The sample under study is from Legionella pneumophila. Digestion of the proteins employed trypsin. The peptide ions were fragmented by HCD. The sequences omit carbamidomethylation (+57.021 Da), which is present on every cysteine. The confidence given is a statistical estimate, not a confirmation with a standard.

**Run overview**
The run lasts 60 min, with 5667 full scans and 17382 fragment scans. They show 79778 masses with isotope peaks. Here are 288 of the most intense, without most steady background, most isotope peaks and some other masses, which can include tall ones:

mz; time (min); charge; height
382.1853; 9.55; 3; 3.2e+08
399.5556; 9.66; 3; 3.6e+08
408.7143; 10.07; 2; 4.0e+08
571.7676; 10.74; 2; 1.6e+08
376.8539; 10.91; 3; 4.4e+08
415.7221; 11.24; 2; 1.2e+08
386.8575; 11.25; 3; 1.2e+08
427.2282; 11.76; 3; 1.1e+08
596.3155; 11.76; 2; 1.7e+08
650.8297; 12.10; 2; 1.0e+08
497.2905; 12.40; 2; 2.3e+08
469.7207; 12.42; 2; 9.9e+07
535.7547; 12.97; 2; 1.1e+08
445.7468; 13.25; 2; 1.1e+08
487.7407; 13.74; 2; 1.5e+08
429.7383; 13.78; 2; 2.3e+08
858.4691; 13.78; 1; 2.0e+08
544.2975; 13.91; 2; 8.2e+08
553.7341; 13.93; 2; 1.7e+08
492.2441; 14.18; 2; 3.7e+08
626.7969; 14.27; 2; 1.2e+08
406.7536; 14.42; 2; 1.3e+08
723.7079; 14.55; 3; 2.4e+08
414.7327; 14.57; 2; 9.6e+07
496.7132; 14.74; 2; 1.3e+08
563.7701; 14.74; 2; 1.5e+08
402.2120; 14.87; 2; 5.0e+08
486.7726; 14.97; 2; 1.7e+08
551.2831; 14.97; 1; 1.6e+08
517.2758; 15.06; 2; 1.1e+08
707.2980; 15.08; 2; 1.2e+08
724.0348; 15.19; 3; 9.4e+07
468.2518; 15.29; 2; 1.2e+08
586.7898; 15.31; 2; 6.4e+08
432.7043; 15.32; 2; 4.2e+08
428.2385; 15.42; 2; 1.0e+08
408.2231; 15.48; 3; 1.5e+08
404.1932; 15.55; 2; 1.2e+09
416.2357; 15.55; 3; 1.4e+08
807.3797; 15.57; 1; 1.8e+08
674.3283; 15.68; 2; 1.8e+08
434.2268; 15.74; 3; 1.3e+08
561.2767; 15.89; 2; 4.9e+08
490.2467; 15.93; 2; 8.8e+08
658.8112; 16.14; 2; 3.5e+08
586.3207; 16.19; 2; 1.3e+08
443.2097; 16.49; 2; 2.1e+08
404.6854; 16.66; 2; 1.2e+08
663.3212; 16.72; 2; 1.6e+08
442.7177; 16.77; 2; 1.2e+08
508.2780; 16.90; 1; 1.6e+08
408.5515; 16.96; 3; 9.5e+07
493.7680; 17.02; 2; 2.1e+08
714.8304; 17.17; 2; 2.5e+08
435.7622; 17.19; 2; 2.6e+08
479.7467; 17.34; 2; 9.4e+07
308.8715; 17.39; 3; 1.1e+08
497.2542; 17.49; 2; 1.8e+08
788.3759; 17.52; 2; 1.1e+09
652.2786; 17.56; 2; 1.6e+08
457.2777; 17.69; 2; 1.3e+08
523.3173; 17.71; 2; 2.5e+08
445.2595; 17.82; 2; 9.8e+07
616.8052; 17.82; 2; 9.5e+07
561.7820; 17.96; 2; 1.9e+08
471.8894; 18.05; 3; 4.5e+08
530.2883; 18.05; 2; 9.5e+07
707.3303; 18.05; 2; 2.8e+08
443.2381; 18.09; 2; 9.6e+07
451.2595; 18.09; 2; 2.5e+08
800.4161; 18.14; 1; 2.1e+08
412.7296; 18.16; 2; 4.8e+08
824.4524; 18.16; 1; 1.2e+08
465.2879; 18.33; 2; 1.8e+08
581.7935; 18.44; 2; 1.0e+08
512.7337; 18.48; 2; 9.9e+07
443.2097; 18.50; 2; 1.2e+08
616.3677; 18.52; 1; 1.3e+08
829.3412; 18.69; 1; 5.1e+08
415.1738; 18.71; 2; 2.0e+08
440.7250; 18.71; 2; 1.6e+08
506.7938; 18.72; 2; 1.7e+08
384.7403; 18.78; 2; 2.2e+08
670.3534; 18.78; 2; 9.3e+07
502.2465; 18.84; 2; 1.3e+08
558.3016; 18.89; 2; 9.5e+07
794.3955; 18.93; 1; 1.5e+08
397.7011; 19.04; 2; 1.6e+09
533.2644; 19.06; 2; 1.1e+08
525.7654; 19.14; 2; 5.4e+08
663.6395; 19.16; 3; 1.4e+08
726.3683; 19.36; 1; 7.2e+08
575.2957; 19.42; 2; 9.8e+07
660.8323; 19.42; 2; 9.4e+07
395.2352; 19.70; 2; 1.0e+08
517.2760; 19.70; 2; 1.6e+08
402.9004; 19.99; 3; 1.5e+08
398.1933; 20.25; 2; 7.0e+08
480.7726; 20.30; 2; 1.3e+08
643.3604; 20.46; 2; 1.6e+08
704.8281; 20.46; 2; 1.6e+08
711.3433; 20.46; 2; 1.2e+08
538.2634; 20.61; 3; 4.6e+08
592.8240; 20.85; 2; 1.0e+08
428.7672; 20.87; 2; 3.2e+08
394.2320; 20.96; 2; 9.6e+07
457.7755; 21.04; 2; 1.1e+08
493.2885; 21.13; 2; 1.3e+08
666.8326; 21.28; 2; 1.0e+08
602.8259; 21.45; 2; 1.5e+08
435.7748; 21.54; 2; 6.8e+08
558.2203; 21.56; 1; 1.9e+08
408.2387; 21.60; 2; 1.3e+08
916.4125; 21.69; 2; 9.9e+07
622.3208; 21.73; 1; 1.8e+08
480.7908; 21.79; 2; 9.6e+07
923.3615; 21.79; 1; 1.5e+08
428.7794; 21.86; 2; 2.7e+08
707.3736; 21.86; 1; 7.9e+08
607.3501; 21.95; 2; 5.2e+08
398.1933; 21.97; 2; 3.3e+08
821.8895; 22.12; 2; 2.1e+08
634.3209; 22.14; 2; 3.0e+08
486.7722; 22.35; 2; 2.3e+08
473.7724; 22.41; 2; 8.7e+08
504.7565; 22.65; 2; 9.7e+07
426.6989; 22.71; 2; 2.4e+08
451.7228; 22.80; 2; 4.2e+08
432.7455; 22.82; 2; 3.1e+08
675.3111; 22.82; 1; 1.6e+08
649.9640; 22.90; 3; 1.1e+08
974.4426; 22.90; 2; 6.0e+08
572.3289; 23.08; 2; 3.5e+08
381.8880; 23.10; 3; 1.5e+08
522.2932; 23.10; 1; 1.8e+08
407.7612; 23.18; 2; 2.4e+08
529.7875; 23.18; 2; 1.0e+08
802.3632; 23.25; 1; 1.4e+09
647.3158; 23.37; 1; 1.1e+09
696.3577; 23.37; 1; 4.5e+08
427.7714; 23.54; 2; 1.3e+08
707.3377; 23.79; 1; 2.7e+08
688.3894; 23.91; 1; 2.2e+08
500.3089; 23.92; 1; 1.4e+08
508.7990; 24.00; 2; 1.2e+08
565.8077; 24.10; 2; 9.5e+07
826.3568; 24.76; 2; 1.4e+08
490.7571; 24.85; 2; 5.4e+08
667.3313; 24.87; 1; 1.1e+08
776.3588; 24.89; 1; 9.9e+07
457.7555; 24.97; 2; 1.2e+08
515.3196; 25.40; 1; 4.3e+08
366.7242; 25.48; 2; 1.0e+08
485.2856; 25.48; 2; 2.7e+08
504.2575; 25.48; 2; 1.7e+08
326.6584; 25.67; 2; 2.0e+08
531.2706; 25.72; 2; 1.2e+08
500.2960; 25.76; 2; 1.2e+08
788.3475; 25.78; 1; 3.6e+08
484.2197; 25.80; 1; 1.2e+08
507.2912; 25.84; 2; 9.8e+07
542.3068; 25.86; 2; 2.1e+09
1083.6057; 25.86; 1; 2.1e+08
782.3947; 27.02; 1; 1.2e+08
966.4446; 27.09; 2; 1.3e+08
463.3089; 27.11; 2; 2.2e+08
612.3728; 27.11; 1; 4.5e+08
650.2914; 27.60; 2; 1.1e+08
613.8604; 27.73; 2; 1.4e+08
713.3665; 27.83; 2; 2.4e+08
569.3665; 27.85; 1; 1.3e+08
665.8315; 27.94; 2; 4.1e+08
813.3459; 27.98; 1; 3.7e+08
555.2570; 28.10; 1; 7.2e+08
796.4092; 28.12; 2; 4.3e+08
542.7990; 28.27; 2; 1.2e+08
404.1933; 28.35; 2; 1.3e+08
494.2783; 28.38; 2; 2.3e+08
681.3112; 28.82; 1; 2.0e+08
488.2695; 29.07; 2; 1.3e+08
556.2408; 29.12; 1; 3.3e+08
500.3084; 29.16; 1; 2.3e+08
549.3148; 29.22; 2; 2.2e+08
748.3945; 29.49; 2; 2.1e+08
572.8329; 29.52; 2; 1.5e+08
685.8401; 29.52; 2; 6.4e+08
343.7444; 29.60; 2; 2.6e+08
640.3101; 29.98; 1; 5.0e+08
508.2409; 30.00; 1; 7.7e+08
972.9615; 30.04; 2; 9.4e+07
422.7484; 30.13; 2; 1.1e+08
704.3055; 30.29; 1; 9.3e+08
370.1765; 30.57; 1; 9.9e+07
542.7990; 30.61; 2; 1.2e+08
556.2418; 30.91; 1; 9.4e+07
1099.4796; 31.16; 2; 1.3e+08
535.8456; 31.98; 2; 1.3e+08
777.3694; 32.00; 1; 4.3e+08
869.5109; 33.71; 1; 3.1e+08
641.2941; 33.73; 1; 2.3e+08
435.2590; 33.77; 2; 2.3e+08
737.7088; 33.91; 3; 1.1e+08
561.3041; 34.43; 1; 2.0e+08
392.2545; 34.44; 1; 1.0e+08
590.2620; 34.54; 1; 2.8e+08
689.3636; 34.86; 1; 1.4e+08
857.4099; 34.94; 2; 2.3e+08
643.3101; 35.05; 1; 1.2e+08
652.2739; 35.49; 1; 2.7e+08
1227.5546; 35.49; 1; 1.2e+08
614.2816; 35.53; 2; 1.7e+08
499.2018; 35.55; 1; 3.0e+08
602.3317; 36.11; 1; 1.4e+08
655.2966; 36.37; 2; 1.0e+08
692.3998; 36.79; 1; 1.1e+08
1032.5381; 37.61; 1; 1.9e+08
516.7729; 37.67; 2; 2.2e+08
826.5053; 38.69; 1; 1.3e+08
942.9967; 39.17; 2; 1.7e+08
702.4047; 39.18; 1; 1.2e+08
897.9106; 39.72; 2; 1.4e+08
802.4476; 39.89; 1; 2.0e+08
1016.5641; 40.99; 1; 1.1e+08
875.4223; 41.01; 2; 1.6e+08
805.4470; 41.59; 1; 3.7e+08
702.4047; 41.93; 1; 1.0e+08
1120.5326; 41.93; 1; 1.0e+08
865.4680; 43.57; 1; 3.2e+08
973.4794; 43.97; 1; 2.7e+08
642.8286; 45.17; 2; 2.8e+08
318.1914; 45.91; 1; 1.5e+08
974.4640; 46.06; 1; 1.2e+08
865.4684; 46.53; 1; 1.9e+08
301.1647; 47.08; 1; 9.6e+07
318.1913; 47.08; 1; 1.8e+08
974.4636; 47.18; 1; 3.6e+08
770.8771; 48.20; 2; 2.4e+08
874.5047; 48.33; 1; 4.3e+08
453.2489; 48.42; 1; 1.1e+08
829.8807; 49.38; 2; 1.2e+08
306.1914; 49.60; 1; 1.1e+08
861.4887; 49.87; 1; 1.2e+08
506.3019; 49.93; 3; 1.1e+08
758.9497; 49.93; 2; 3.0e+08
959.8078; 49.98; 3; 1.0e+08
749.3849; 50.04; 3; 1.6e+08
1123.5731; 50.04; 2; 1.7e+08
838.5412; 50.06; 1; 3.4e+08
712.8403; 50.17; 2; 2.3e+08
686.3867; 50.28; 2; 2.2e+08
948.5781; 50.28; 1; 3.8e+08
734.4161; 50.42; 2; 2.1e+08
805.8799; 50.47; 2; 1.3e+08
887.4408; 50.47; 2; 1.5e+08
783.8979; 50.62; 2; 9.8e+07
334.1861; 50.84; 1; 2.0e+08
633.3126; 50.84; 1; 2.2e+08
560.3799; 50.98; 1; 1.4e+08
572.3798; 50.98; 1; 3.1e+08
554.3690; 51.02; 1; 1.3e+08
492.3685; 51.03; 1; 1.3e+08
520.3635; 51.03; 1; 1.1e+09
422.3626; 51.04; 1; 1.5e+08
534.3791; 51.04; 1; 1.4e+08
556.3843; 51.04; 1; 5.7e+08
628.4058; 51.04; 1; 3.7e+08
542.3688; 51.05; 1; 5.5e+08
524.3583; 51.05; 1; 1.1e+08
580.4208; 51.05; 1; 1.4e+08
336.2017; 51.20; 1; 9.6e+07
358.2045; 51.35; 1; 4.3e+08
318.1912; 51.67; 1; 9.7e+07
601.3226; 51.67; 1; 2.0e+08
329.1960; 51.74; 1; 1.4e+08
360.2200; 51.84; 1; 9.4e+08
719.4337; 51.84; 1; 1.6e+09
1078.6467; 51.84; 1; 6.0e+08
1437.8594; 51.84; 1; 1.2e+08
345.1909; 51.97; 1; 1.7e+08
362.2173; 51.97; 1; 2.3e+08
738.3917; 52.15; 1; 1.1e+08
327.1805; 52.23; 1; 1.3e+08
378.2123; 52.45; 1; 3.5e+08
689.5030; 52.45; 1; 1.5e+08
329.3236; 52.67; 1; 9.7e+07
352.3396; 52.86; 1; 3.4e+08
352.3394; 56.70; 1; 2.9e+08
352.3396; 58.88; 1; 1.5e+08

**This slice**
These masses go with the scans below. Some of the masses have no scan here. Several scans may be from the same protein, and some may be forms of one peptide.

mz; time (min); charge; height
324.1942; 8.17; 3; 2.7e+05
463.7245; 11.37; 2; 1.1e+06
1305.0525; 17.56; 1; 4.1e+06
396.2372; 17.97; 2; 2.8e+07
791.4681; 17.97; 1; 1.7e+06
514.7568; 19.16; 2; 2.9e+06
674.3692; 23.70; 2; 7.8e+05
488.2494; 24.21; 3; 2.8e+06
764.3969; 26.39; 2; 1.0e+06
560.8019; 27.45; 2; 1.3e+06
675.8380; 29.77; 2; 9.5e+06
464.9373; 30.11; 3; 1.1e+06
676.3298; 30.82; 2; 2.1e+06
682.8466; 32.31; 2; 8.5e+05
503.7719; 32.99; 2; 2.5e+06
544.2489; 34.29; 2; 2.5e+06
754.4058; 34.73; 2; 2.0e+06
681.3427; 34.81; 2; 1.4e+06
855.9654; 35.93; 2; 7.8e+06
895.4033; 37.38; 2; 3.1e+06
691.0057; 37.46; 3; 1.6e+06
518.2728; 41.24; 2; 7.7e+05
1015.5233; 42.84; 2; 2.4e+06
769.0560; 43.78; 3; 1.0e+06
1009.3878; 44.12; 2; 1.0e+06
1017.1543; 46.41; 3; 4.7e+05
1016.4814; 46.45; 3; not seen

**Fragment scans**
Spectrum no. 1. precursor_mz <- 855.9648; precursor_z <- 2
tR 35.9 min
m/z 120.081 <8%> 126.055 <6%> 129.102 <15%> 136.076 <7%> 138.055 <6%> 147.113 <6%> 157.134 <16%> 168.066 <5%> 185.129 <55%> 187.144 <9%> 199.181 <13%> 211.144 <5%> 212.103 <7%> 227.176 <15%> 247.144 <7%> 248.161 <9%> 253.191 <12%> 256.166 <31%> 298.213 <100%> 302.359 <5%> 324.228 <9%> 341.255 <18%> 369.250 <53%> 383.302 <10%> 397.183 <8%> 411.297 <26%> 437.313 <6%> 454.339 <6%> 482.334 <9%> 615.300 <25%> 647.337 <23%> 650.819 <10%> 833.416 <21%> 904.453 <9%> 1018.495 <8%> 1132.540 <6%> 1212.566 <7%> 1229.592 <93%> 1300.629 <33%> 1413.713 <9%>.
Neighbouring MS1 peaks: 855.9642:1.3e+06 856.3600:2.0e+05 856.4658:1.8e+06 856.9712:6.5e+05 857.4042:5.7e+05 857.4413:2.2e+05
Labelled peaks: 129.102 y1-H2O, 147.113 y1, 157.134 a2, 185.129 b2, 199.181 internal LI-CO, 212.103 internal PN, 227.176 internal LI, 248.161 y2, 298.213 b3, 383.302 a4, 397.183 internal APNN, 411.297 b4, 454.339 a5, 482.334 b5, 615.300 y11^2, 647.337 y6, 650.819 y12^2, 833.416 y7, 904.453 y8, 1018.495 y9, 1132.540 y10, 1212.566 y11-NH3, 1229.592 y11, 1300.629 y12, 1413.713 y13
Ranking:
* ALIIAPNNAWGNEVTK 99%

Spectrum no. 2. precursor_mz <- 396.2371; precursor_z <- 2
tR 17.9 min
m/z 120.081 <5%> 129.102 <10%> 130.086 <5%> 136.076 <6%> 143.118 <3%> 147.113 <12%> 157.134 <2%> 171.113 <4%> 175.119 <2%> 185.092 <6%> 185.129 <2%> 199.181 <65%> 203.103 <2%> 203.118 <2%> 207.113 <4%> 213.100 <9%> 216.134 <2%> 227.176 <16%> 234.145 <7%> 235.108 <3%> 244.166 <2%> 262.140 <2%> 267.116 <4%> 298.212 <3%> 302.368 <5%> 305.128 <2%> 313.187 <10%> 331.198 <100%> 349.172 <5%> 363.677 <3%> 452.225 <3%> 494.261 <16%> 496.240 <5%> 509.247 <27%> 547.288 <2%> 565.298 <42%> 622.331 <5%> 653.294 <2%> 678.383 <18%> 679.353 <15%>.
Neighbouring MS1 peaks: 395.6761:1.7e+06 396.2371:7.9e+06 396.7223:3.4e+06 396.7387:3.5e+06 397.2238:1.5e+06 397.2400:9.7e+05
Labelled peaks: 129.102 y1-H2O, 130.086 y1-NH3, 136.076 imm Y, 147.113 y1, 157.134 internal LA-CO, 185.092 internal PS, 185.129 internal LA, 199.181 a2, 207.113 internal AY-CO, 216.134 y2-H2O, 227.176 b2, 234.145 y2, 235.108 internal AY, 298.212 b3, 313.187 y3-H2O, 331.198 y3, 494.261 y4, 547.288 y5-H2O, 565.298 y5, 678.383 y6
Ranking:
* LLAYPSK 99%

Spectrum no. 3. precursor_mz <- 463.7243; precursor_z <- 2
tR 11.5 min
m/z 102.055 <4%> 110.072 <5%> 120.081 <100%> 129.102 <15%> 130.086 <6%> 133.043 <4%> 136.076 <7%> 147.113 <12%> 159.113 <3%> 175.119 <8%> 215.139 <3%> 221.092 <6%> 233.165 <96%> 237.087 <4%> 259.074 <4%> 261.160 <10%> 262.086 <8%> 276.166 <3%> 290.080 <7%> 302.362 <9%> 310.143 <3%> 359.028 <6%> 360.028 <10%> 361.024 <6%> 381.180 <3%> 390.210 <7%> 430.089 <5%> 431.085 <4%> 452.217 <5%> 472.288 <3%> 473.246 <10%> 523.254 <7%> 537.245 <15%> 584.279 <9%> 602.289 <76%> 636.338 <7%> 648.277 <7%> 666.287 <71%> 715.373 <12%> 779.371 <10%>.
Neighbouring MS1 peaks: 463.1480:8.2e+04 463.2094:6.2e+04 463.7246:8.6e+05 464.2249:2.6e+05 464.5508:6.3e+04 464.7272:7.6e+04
Labelled peaks: 102.055 imm E, 120.081 imm F, 175.119 y1, 233.165 a2, 261.160 b2, 262.086 internal M[Oxidation]N, 276.166 y2, 381.180 y6-H2O^2, 473.246 y4-CH4SO, 602.289 y5-CH4SO, 648.277 y5-H2O, 666.287 y5, 715.373 y6-CH4SO, 779.371 y6
Ranking:
* FIEM[Oxidation]NTR 99%

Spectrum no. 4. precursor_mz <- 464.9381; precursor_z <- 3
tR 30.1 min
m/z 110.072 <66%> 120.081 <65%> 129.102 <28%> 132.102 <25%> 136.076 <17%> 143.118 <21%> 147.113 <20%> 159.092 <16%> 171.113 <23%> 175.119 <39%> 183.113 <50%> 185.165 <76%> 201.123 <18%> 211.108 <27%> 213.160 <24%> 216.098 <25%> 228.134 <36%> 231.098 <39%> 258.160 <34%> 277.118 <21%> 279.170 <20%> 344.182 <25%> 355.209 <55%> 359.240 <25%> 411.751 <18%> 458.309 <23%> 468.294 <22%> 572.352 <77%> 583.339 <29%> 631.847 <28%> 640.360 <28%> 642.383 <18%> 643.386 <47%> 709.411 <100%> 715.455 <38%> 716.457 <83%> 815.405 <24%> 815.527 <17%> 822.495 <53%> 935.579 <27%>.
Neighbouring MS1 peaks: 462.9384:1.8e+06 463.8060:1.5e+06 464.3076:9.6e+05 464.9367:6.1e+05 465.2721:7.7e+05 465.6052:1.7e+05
Labelled peaks: 110.072 imm H, 143.118 internal VA-CO, 171.113 internal VA, 175.119 y1, 211.108 b2-NH3, 216.098 internal NT, 228.134 b2, 231.098 internal TE, 344.182 internal TEL, 355.209 y6^2, 359.240 y3, 411.751 y7^2, 458.309 y4, 468.294 y8^2, 572.352 y5, 583.339 y10^2, 631.847 y11-NH3^2, 640.360 y11^2, 709.411 y6, 822.495 y7, 935.579 y8
Ranking:
* LNTELLHNVALR 99%

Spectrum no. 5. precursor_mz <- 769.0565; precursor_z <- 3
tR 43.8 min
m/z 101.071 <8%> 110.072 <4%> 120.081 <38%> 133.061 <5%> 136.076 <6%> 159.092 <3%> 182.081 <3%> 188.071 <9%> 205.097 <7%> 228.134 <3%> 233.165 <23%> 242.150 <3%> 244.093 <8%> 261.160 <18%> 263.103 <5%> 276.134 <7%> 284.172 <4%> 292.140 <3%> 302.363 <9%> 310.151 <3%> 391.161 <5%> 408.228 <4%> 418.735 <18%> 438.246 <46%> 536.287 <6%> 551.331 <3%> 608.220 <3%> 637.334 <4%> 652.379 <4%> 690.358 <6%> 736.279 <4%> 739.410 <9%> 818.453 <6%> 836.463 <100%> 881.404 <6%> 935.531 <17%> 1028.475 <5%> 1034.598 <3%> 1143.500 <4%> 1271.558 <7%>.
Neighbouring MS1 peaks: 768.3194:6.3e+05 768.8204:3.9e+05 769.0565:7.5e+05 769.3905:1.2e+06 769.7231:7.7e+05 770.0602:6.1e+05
Labelled peaks: 101.071 imm Q, 110.072 imm H, 120.081 imm F, 228.134 internal QV, 233.165 a2, 244.093 internal DQ, 261.160 b2, 263.103 internal FD, 276.134 internal FQ, 284.172 y2, 292.140 internal PGH, 391.161 internal FDQ, 408.228 b3, 418.735 y8^2, 438.246 y4, 536.287 b4, 551.331 y5, 637.334 b5, 652.379 y6, 739.410 y7, 818.453 y8-H2O, 836.463 y8, 881.404 b7, 935.531 y9, 1028.475 b8, 1034.598 y10, 1143.500 b9, 1271.558 b10
Ranking:
* LFFQTDEFDQVVPSTLPGHK 99%

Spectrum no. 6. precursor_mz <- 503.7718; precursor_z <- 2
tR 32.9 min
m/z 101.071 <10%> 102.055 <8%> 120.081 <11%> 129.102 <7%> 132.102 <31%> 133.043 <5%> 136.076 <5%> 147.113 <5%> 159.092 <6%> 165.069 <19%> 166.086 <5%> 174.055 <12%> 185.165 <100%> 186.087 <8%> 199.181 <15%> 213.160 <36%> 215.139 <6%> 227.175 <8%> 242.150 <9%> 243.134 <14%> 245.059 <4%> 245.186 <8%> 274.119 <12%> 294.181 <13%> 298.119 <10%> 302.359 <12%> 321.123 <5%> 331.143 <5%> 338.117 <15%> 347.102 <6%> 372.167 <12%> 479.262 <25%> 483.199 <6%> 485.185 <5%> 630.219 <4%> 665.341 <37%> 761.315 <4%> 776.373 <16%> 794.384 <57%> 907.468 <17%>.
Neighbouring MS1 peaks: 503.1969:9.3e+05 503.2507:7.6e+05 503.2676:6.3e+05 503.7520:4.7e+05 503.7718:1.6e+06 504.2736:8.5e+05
Labelled peaks: 101.071 imm Q, 102.055 imm E, 120.081 imm F, 129.102 y1-H2O, 147.113 y1, 159.092 imm W, 185.165 a2, 186.087 internal GQ, 213.160 b2, 215.139 internal LE-CO, 243.134 internal LE, 294.181 y2, 372.167 internal WGQ, 479.262 y4, 665.341 y5, 776.373 y6-H2O, 794.384 y6, 907.468 y7
Ranking:
* VLEWGQFK 99%

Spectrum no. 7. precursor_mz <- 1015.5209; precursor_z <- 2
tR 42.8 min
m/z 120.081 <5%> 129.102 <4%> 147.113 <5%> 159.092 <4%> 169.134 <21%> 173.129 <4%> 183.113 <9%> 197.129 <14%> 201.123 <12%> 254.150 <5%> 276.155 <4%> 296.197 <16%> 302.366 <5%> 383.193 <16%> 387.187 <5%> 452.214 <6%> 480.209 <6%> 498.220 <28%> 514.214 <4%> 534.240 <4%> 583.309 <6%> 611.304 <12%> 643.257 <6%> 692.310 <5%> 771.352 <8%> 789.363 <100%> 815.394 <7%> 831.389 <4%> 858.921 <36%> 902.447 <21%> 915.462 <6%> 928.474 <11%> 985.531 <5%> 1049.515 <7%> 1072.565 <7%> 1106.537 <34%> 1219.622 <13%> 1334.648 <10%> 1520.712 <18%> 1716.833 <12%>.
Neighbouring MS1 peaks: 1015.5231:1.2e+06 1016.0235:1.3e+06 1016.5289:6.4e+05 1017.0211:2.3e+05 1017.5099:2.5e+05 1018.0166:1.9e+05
Labelled peaks: 120.081 imm F, 129.102 y1-H2O, 147.113 y1, 169.134 internal PV-CO, 173.129 a2, 183.113 b2-H2O, 197.129 internal PV, 201.123 b2, 254.150 internal PVG, 276.155 y2, 296.197 b3-H2O, 383.193 internal PVGE, 387.187 y3-H2O, 498.220 internal PVGED, 514.214 internal PGTEE, 534.240 y4, 611.304 internal PVGEDI, 643.257 internal PGTEEE, 692.310 y6, 771.352 y7-H2O, 789.363 y7, 858.921 y16^2, 902.447 y8, 915.462 y17^2, 1049.515 y9, 1106.537 y10, 1219.622 y11, 1334.648 y12, 1520.712 y14, 1716.833 y16
Ranking:
* VTIPVGEDIGFLPGTEEEK 99%

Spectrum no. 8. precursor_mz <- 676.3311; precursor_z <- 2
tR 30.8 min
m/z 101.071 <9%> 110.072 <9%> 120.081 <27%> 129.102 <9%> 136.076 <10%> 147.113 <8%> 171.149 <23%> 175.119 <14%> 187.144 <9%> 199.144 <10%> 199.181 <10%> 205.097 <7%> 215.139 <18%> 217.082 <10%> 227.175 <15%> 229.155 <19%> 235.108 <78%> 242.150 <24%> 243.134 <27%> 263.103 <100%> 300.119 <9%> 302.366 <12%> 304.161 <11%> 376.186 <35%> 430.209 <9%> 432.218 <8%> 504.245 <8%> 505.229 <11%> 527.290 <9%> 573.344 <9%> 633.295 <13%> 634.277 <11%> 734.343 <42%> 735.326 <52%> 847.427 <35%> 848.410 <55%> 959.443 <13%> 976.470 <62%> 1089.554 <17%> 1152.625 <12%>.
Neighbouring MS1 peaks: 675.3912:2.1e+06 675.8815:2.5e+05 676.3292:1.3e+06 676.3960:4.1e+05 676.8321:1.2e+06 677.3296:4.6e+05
Labelled peaks: 101.071 imm Q, 120.081 imm F, 175.119 y1, 187.144 internal IT-CO, 215.139 internal IT, 217.082 internal TN[Deamidated], 235.108 a2, 242.150 internal LQ, 263.103 b2, 304.161 y2, 376.186 b3, 432.218 y3, 504.245 b4, 634.277 y5, 735.326 y6, 848.410 y7, 959.443 y8-NH3, 976.470 y8, 1089.554 y9
Ranking:
* DFLQITN[Deamidated]SQER 45%
* DFLQ[Deamidated]ITNSQER 25%
* DFLQITNSQ[Deamidated]ER 15%

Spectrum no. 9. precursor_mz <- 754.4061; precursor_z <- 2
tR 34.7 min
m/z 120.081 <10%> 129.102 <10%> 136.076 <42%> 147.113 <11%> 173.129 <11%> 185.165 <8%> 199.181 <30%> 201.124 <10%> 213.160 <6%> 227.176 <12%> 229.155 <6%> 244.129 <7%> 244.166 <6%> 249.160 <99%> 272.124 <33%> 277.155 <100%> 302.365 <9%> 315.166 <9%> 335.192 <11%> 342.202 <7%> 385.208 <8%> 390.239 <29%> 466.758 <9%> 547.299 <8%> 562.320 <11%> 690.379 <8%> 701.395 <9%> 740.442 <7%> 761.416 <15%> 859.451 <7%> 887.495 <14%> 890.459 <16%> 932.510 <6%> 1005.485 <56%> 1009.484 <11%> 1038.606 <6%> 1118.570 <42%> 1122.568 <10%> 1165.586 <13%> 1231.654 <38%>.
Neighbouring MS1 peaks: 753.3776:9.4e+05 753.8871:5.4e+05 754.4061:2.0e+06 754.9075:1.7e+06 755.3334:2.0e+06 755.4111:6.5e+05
Labelled peaks: 129.102 y1-H2O, 136.076 imm Y, 147.113 y1, 199.181 internal II-CO, 227.176 internal II, 249.160 a2, 277.155 b2, 335.192 y3, 342.202 internal IID, 390.239 b3, 562.320 y5, 690.379 y6, 761.416 y7, 890.459 y8, 1005.485 y9, 1118.570 y10, 1231.654 y11
Ranking:
* YIIIDEAQNLTSK 99%

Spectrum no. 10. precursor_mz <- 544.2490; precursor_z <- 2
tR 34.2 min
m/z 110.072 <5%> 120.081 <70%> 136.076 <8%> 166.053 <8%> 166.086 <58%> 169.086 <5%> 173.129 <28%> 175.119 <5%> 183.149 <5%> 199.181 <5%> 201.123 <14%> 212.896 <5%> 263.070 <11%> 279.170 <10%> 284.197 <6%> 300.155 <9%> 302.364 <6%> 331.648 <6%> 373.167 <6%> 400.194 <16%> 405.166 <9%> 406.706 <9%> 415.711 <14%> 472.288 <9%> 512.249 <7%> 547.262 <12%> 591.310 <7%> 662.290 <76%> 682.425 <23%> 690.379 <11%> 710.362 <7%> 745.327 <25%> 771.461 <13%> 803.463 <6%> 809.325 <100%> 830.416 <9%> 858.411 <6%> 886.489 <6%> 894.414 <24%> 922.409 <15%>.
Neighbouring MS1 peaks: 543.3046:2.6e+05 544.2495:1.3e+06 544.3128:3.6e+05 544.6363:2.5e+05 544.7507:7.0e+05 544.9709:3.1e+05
Labelled peaks: 120.081 imm F, 166.086 y1, 263.070 internal DM[Oxidation], 279.170 y2, 331.648 b5^2, 400.194 b3, 405.166 b6^2, 512.249 precursor-CH4SO^2, 547.262 b4, 662.290 b5, 745.327 b6-CH4SO, 809.325 b6, 858.411 b7-CH4SO, 894.414 a7, 922.409 b7
Ranking:
* RQDFDM[Oxidation]IF 99%

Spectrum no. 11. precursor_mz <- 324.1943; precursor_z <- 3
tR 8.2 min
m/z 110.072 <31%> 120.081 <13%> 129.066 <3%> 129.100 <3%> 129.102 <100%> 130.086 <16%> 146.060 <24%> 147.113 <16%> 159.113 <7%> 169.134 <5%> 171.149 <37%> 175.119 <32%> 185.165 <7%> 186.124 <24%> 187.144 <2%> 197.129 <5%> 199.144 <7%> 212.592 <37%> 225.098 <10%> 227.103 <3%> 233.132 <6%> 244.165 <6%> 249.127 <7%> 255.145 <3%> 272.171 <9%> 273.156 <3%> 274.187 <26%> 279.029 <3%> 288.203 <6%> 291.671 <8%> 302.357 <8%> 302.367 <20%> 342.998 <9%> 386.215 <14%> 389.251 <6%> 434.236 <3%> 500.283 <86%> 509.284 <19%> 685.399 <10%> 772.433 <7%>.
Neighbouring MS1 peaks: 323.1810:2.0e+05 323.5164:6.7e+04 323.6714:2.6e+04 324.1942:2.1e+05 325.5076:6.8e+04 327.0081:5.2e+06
Labelled peaks: 171.149 a2, 175.119 y1, 199.144 b2, 255.145 internal SGK-H2O, 273.156 internal SGK, 274.187 y2, 500.283 y4, 685.399 y6, 772.433 y7
Ranking:
* VVSGKPEVR 98%

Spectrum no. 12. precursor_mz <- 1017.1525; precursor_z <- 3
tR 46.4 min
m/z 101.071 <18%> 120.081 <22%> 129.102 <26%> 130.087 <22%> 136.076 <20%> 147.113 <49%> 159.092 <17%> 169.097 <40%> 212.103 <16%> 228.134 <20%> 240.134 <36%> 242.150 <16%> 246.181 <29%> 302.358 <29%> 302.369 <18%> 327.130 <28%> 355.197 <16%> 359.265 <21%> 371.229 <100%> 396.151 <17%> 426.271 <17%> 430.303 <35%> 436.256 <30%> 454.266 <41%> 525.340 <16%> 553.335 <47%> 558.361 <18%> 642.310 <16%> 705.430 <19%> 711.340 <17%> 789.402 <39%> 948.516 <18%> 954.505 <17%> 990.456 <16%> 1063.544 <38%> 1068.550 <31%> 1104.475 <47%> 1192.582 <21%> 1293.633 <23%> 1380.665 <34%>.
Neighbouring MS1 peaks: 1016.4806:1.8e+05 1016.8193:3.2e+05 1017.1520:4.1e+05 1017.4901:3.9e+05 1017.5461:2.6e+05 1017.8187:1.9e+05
Labelled peaks: 101.071 imm Q, 120.081 imm F, 129.102 y1-H2O, 130.087 y1-NH3, 147.113 y1, 159.092 imm W, 169.097 b2-H2O, 212.103 internal NP, 246.181 y2, 327.130 internal PND, 355.197 internal SGPL, 359.265 y3, 426.271 a5, 430.303 y4, 436.256 b5-H2O, 454.266 b5, 525.340 a6, 553.335 b6, 558.361 y5, 705.430 y6, 948.516 y8, 954.505 b9, 990.456 y17^2, 1063.544 y9, 1068.550 b10, 1192.582 y10, 1293.633 y11, 1380.665 y12
Ranking:
* VSGPLVSQWNPNDCLSTEDDQFQALVK at M+2 90%

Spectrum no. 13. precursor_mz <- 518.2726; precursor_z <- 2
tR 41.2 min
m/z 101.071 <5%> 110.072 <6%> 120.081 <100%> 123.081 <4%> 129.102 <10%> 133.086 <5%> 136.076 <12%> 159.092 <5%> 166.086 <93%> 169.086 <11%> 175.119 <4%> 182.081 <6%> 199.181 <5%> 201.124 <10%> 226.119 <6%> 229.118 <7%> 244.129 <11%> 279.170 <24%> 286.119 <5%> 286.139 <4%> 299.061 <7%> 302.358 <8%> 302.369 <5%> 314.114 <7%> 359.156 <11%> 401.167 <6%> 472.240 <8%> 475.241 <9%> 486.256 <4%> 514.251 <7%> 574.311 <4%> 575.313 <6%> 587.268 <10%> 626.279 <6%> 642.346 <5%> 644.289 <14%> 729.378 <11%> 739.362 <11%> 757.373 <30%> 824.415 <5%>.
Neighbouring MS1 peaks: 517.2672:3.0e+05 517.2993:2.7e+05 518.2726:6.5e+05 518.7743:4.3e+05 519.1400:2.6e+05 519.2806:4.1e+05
Labelled peaks: 120.081 imm F, 166.086 y1, 201.124 internal DL-CO, 226.119 b2-H2O, 229.118 internal DL, 244.129 b2, 279.170 y2, 286.139 internal LDG, 359.156 b3, 401.167 internal DLDG, 472.240 b4, 587.268 b5, 626.279 b6-H2O, 644.289 b6, 729.378 a7, 739.362 b7-H2O, 757.373 b7
Ranking:
* DKDLDGIIF 99%

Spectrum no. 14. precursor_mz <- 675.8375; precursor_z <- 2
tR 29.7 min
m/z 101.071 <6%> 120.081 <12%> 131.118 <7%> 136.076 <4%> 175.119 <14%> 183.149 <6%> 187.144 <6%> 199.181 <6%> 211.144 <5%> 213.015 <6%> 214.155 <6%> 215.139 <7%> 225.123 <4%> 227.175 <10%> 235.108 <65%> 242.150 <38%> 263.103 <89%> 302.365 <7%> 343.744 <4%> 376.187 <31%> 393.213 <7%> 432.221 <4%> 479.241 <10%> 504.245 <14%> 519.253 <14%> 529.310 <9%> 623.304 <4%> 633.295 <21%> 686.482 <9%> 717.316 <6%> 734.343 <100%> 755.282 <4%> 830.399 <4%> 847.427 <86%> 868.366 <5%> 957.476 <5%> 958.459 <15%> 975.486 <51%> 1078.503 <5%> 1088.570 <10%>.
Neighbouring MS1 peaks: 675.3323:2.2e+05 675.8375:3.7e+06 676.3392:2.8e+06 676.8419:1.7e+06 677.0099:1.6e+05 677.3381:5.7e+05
Labelled peaks: 101.071 imm Q, 120.081 imm F, 175.119 y1, 187.144 internal IT-CO, 214.155 internal LQ-CO, 215.139 internal IT, 235.108 a2, 242.150 internal LQ, 263.103 b2, 376.187 b3, 432.221 y3, 479.241 y8-H2O^2, 504.245 b4, 519.253 y4, 633.295 y5, 717.316 y6-NH3, 734.343 y6, 830.399 y7-NH3, 847.427 y7, 957.476 y8-H2O, 958.459 y8-NH3, 975.486 y8, 1088.570 y9
Ranking:
* DFLQITNSQER 99%

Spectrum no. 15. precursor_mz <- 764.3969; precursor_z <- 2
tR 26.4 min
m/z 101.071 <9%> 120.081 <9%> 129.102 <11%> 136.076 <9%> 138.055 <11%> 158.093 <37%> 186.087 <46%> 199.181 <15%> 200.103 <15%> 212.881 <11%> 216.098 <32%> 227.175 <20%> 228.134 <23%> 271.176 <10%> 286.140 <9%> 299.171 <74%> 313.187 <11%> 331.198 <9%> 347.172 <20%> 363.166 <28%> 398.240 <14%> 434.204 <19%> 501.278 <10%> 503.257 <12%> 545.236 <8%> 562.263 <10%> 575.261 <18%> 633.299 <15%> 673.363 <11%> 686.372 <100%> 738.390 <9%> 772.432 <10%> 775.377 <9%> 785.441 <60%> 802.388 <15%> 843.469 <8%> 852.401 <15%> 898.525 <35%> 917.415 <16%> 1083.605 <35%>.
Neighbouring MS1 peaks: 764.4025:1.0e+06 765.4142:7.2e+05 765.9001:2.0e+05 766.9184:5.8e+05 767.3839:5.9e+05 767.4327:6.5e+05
Labelled peaks: 101.071 imm Q, 158.093 y1-NH3, 199.181 a2, 227.175 b2, 501.278 y4, 738.390 y7-CH4SO, 802.388 y7, 917.415 y8
Ranking:
* LLVDAVDGPM[Oxidation]PQTR 75%

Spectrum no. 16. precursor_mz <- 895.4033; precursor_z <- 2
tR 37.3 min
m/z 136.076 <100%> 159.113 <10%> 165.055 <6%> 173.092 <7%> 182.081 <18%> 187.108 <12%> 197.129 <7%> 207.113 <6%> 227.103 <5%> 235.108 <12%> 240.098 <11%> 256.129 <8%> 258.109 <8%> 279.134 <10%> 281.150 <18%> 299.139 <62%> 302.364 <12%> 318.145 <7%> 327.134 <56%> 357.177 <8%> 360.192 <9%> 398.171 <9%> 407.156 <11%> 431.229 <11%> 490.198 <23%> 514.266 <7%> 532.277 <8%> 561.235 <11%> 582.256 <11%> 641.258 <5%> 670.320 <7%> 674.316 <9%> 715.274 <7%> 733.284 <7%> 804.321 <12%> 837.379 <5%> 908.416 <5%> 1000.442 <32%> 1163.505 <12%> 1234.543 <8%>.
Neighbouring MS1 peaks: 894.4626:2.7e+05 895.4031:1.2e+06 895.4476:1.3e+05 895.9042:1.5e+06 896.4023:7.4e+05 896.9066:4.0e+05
Labelled peaks: 136.076 imm Y, 159.113 internal SV-CO, 173.092 internal AT, 182.081 y1, 187.108 internal SV, 197.129 internal PV, 207.113 internal YA-CO, 235.108 internal YA, 281.150 y2, 299.139 a2, 327.134 b2, 360.192 internal PVY, 398.171 internal YYA, 407.156 internal YAGD, 431.229 internal APVY, 490.198 b3, 532.277 internal PVYAT, 561.235 b4, 715.274 b6-H2O, 733.284 b6, 804.321 b7, 1000.442 b9, 1163.505 b10, 1234.543 b11
Ranking:
* YYYAGDAPVYATSSVY 99%

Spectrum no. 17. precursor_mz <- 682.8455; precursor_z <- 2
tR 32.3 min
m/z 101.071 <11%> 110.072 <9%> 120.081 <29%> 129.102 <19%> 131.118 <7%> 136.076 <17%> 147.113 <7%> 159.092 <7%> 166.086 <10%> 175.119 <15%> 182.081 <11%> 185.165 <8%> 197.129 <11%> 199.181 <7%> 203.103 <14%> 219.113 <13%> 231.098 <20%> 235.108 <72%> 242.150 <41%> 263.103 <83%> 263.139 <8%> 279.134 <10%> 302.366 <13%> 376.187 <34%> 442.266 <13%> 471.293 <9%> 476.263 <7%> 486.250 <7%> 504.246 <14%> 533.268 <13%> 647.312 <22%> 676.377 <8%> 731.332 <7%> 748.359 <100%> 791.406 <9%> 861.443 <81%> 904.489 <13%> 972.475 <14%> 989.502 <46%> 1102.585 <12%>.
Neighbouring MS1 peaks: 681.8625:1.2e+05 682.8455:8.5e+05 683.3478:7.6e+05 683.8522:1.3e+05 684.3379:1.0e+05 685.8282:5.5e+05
Relative to scan 14, this peptide measures about 14.02 Da heavier. Recurring here: that scan's b2, b3, b4 and y1. Shifted by that mass: scan 14's y4 to 533.268, y5 to 647.312, y6 to 748.359, y7 to 861.443, y8 to 989.502.
Labelled peaks: 101.071 imm Q, 120.081 imm F, 175.119 y1, 235.108 a2, 242.150 internal LQ, 263.103 b2, 376.187 b3, 486.250 y8-H2O^2, 504.246 b4, 533.268 y4, 647.312 y5, 731.332 y6-NH3, 748.359 y6, 861.443 y7, 972.475 y8-NH3, 989.502 y8, 1102.585 y9
Ranking:
* DFLQITNSQE[Methyl]R 85%

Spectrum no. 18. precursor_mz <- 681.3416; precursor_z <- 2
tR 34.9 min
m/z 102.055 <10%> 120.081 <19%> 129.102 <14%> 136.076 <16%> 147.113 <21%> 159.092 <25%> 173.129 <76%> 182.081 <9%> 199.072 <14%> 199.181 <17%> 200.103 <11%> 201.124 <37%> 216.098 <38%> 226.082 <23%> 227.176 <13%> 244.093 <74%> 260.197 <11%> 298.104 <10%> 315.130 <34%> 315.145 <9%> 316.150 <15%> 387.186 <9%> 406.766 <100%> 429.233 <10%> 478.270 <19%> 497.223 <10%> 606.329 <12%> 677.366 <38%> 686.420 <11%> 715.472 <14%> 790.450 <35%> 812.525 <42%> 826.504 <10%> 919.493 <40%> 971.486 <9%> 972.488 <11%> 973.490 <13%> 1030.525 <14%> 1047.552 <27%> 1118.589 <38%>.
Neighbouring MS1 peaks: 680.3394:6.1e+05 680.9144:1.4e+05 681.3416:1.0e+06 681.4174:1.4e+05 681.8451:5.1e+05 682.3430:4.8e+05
Labelled peaks: 102.055 imm E, 129.102 y1-H2O, 147.113 y1, 200.103 internal AQ, 216.098 a2, 226.082 b2-H2O, 244.093 b2, 260.197 y2, 298.104 b3-NH3, 315.130 b3, 478.270 y4, 606.329 y5, 677.366 y6, 790.450 y7, 919.493 y8, 1030.525 y9-NH3, 1047.552 y9, 1118.589 y10
Ranking:
* NEAQELAQSMLK 99%

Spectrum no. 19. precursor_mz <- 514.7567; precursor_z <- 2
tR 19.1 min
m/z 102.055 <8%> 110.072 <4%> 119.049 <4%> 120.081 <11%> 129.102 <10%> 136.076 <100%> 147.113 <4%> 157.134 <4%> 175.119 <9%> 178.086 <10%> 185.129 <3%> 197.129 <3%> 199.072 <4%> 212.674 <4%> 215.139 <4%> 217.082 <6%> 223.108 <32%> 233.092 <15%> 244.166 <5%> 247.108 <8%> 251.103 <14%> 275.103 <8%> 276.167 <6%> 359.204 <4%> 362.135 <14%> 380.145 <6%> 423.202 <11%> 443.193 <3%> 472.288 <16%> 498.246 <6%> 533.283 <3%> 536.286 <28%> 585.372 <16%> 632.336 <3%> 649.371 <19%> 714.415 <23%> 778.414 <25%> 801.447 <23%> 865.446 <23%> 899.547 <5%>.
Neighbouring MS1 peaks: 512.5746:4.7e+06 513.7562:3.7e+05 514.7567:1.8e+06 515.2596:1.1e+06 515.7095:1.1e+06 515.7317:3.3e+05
Labelled peaks: 102.055 imm E, 136.076 imm Y, 175.119 y1, 199.072 internal SE-H2O, 217.082 internal SE, 223.108 a2, 233.092 b2-H2O, 251.103 b2, 276.167 y2, 359.204 y3-CH4SO, 362.135 b3-H2O, 380.145 b3, 423.202 y3, 472.288 y4-CH4SO, 536.286 y4, 585.372 y5-CH4SO, 649.371 y5, 714.415 y6-CH4SO, 778.414 y6, 801.447 y7-CH4SO, 865.446 y7
Ranking:
* YSEILM[Oxidation]TR 99%

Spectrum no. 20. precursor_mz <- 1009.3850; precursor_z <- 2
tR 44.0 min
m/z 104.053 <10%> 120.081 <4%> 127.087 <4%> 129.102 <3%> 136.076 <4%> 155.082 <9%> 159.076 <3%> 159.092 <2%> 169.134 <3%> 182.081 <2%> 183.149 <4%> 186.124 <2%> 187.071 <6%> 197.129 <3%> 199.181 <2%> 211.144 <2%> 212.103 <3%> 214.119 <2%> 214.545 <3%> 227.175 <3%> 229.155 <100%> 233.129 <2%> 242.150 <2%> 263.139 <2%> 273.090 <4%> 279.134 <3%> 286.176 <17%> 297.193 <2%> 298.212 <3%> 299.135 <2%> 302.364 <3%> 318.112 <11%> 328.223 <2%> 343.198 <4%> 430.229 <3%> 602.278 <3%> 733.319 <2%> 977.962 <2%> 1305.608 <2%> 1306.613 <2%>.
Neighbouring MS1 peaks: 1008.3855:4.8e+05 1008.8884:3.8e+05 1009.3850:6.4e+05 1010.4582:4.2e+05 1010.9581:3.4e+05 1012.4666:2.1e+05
Labelled peaks: no ion series assigned
Ranking: unknown

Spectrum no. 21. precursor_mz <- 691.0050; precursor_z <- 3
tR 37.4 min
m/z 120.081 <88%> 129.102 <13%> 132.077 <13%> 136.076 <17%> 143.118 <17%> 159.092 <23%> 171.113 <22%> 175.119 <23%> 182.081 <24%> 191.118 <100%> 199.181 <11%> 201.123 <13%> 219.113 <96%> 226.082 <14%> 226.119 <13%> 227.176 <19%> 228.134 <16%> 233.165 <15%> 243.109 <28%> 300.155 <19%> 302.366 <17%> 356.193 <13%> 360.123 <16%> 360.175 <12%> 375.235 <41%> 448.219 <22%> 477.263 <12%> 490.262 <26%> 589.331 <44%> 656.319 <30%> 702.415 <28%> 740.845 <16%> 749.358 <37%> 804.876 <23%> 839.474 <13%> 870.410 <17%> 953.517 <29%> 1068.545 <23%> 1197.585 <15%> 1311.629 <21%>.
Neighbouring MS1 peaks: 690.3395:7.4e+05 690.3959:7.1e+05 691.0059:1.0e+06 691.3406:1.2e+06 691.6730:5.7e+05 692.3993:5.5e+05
Labelled peaks: 120.081 imm F, 159.092 imm W, 175.119 y1, 191.118 a2, 201.123 internal SL, 219.113 b2, 228.134 internal IN, 243.109 internal NQ, 356.193 internal INQ, 375.235 y3, 477.263 y9^2, 490.262 y4, 589.331 y5, 656.319 y12^2, 702.415 y6, 740.845 y13-NH3^2, 749.358 y13^2, 804.876 y14-NH3^2, 839.474 y7, 870.410 y15^2, 953.517 y9, 1068.545 y10, 1197.585 y11, 1311.629 y12
Ranking:
* AFINQWNEDGGHIVDSLR 99%

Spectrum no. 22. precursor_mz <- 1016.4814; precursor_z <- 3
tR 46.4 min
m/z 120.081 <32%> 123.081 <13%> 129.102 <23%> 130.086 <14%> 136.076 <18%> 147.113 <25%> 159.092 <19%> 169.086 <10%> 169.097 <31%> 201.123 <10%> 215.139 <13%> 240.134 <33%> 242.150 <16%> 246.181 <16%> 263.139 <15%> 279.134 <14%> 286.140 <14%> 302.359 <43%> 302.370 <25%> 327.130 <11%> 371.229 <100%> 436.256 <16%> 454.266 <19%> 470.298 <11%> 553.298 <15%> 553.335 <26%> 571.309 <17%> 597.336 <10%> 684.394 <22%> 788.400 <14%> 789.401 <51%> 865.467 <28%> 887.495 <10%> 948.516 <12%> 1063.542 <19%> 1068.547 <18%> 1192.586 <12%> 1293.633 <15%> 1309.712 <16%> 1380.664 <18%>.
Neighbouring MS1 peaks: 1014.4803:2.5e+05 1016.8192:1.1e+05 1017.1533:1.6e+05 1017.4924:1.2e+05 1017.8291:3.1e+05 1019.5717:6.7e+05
Labelled peaks: 120.081 imm F, 129.102 y1-H2O, 130.086 y1-NH3, 147.113 y1, 159.092 imm W, 169.097 b2-H2O, 246.181 y2, 327.130 internal PND, 436.256 b5-H2O, 454.266 b5, 553.335 b6, 948.516 y8, 1063.542 y9, 1068.547 b10, 1192.586 y10, 1293.633 y11, 1380.664 y12
Ranking:
* VSGPLVSQWNPNDCLSTEDDQFQALVK 90%

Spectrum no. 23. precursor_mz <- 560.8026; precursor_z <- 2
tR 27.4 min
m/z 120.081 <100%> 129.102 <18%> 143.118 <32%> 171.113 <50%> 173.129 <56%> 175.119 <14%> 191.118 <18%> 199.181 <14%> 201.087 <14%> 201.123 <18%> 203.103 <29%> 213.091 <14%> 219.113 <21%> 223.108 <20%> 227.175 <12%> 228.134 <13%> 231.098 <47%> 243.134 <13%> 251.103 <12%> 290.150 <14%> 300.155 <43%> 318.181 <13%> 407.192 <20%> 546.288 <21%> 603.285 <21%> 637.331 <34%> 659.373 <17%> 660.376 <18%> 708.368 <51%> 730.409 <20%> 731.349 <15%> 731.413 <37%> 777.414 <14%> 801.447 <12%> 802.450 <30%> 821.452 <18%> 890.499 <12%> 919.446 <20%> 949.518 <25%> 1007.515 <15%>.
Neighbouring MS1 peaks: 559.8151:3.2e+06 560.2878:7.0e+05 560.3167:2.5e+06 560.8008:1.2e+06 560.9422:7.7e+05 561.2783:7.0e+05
Labelled peaks: 143.118 a2, 171.113 b2, 175.119 y1, 300.155 b3, 637.331 y5, 708.368 y6, 821.452 y7, 1007.515 y9
Ranking:
* LGEIAGEYIR 99%
Probably co-isolated: VAFAAIAEQAK/2 at m/z 559.82, with 318.181 b3, 546.288 y5, 659.373 y6, 730.409 y7, 801.447 y8

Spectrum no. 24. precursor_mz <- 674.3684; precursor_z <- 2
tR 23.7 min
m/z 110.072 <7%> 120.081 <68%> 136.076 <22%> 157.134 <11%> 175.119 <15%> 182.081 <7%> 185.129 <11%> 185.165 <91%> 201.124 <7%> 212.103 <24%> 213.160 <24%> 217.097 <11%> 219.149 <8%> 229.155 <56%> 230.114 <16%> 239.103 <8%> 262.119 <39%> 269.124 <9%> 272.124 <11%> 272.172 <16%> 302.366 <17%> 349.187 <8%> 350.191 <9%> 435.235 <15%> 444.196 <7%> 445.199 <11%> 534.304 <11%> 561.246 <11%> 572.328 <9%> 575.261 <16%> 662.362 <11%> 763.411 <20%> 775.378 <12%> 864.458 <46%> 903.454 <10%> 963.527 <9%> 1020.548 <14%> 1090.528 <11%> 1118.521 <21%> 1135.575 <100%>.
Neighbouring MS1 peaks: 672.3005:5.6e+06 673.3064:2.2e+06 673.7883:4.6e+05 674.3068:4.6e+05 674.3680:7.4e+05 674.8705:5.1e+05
Labelled peaks: 136.076 imm Y, 175.119 y1, 185.165 a2, 201.124 internal VT, 212.103 internal TQ-H2O, 213.160 b2, 230.114 internal TQ, 272.124 internal VN[Deamidated]G, 272.172 y2, 435.235 y3, 534.304 y4, 662.362 y5, 763.411 y6, 864.458 y7, 963.527 y8, 1020.548 y9, 1135.575 y10
Ranking:
* LVN[Deamidated]GVTTQVYPR 99%

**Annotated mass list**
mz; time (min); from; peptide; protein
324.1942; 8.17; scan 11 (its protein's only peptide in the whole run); VVSGKPEVR; purM (rests on one peptide)
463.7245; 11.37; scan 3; FIEM[Oxidation]NTR; accC
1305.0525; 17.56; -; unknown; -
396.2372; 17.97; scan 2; LLAYPSK; Lipoprotein (Q5ZR88)
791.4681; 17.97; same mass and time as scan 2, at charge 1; LLAYPSK; Lipoprotein (Q5ZR88)
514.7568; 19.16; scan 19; YSEILM[Oxidation]TR; PhoH family protein (A0A130YAS7)
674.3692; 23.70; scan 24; LVN[Deamidated]GVTTQVYPR; ABC transporter permease (A0A2S6F225)
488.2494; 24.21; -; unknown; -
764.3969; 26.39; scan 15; LLVDAVDGPM[Oxidation]PQTR (uncertain); typA, if the peptide is right
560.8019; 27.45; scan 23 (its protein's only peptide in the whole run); LGEIAGEYIR; ssb (rests on one peptide)
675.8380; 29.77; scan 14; DFLQITNSQER; Lipoprotein (Q5ZR88)
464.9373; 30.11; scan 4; LNTELLHNVALR; typA
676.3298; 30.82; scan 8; DFLQITN[Deamidated]SQER (site uncertain); Lipoprotein (Q5ZR88)
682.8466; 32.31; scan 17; DFLQITNSQE[Methyl]R; Lipoprotein (Q5ZR88)
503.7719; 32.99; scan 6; VLEWGQFK; Lipoprotein (Q5ZR88)
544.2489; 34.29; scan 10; RQDFDM[Oxidation]IF; Lipoprotein (Q5ZR88)
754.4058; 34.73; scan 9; YIIIDEAQNLTSK; PhoH family protein (A0A130YAS7)
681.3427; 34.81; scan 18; NEAQELAQSMLK; ccmH
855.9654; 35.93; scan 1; ALIIAPNNAWGNEVTK; Lipoprotein (Q5ZR88)
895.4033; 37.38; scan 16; YYYAGDAPVYATSSVY; Lipoprotein (Q5ZR88)
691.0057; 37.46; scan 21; AFINQWNEDGGHIVDSLR; Lipoprotein (Q5ZR88)
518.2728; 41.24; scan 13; DKDLDGIIF; Lipoprotein (Q5ZR88)
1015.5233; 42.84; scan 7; VTIPVGEDIGFLPGTEEEK; PhoH family protein (A0A130YAS7)
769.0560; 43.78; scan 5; LFFQTDEFDQVVPSTLPGHK; PhoH family protein (A0A130YAS7)
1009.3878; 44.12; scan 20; unknown; -
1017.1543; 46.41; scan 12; VSGPLVSQWNPNDCLSTEDDQFQALVK at M+2; PhoH family protein (A0A130YAS7)
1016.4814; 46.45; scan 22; VSGPLVSQWNPNDCLSTEDDQFQALVK; PhoH family protein (A0A130YAS7)

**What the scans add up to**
- Scans 1, 2, 6, 8, 10, 13, 14, 16, 17 and 21: 8 peptides of Lipoprotein (lpg2995, Q5ZR88). These scans cover residues 385-418, 431-441, 460-474, 484-499, 508-516 and 585-592 of its 603 residues.
- Scans 5, 7, 9, 12, 19 and 22: 5 peptides of PhoH family protein (JBJ86_04090, A0A130YAS7). These scans cover residues 97-116, 205-231, 306-332 and 386-398 of its 468 residues.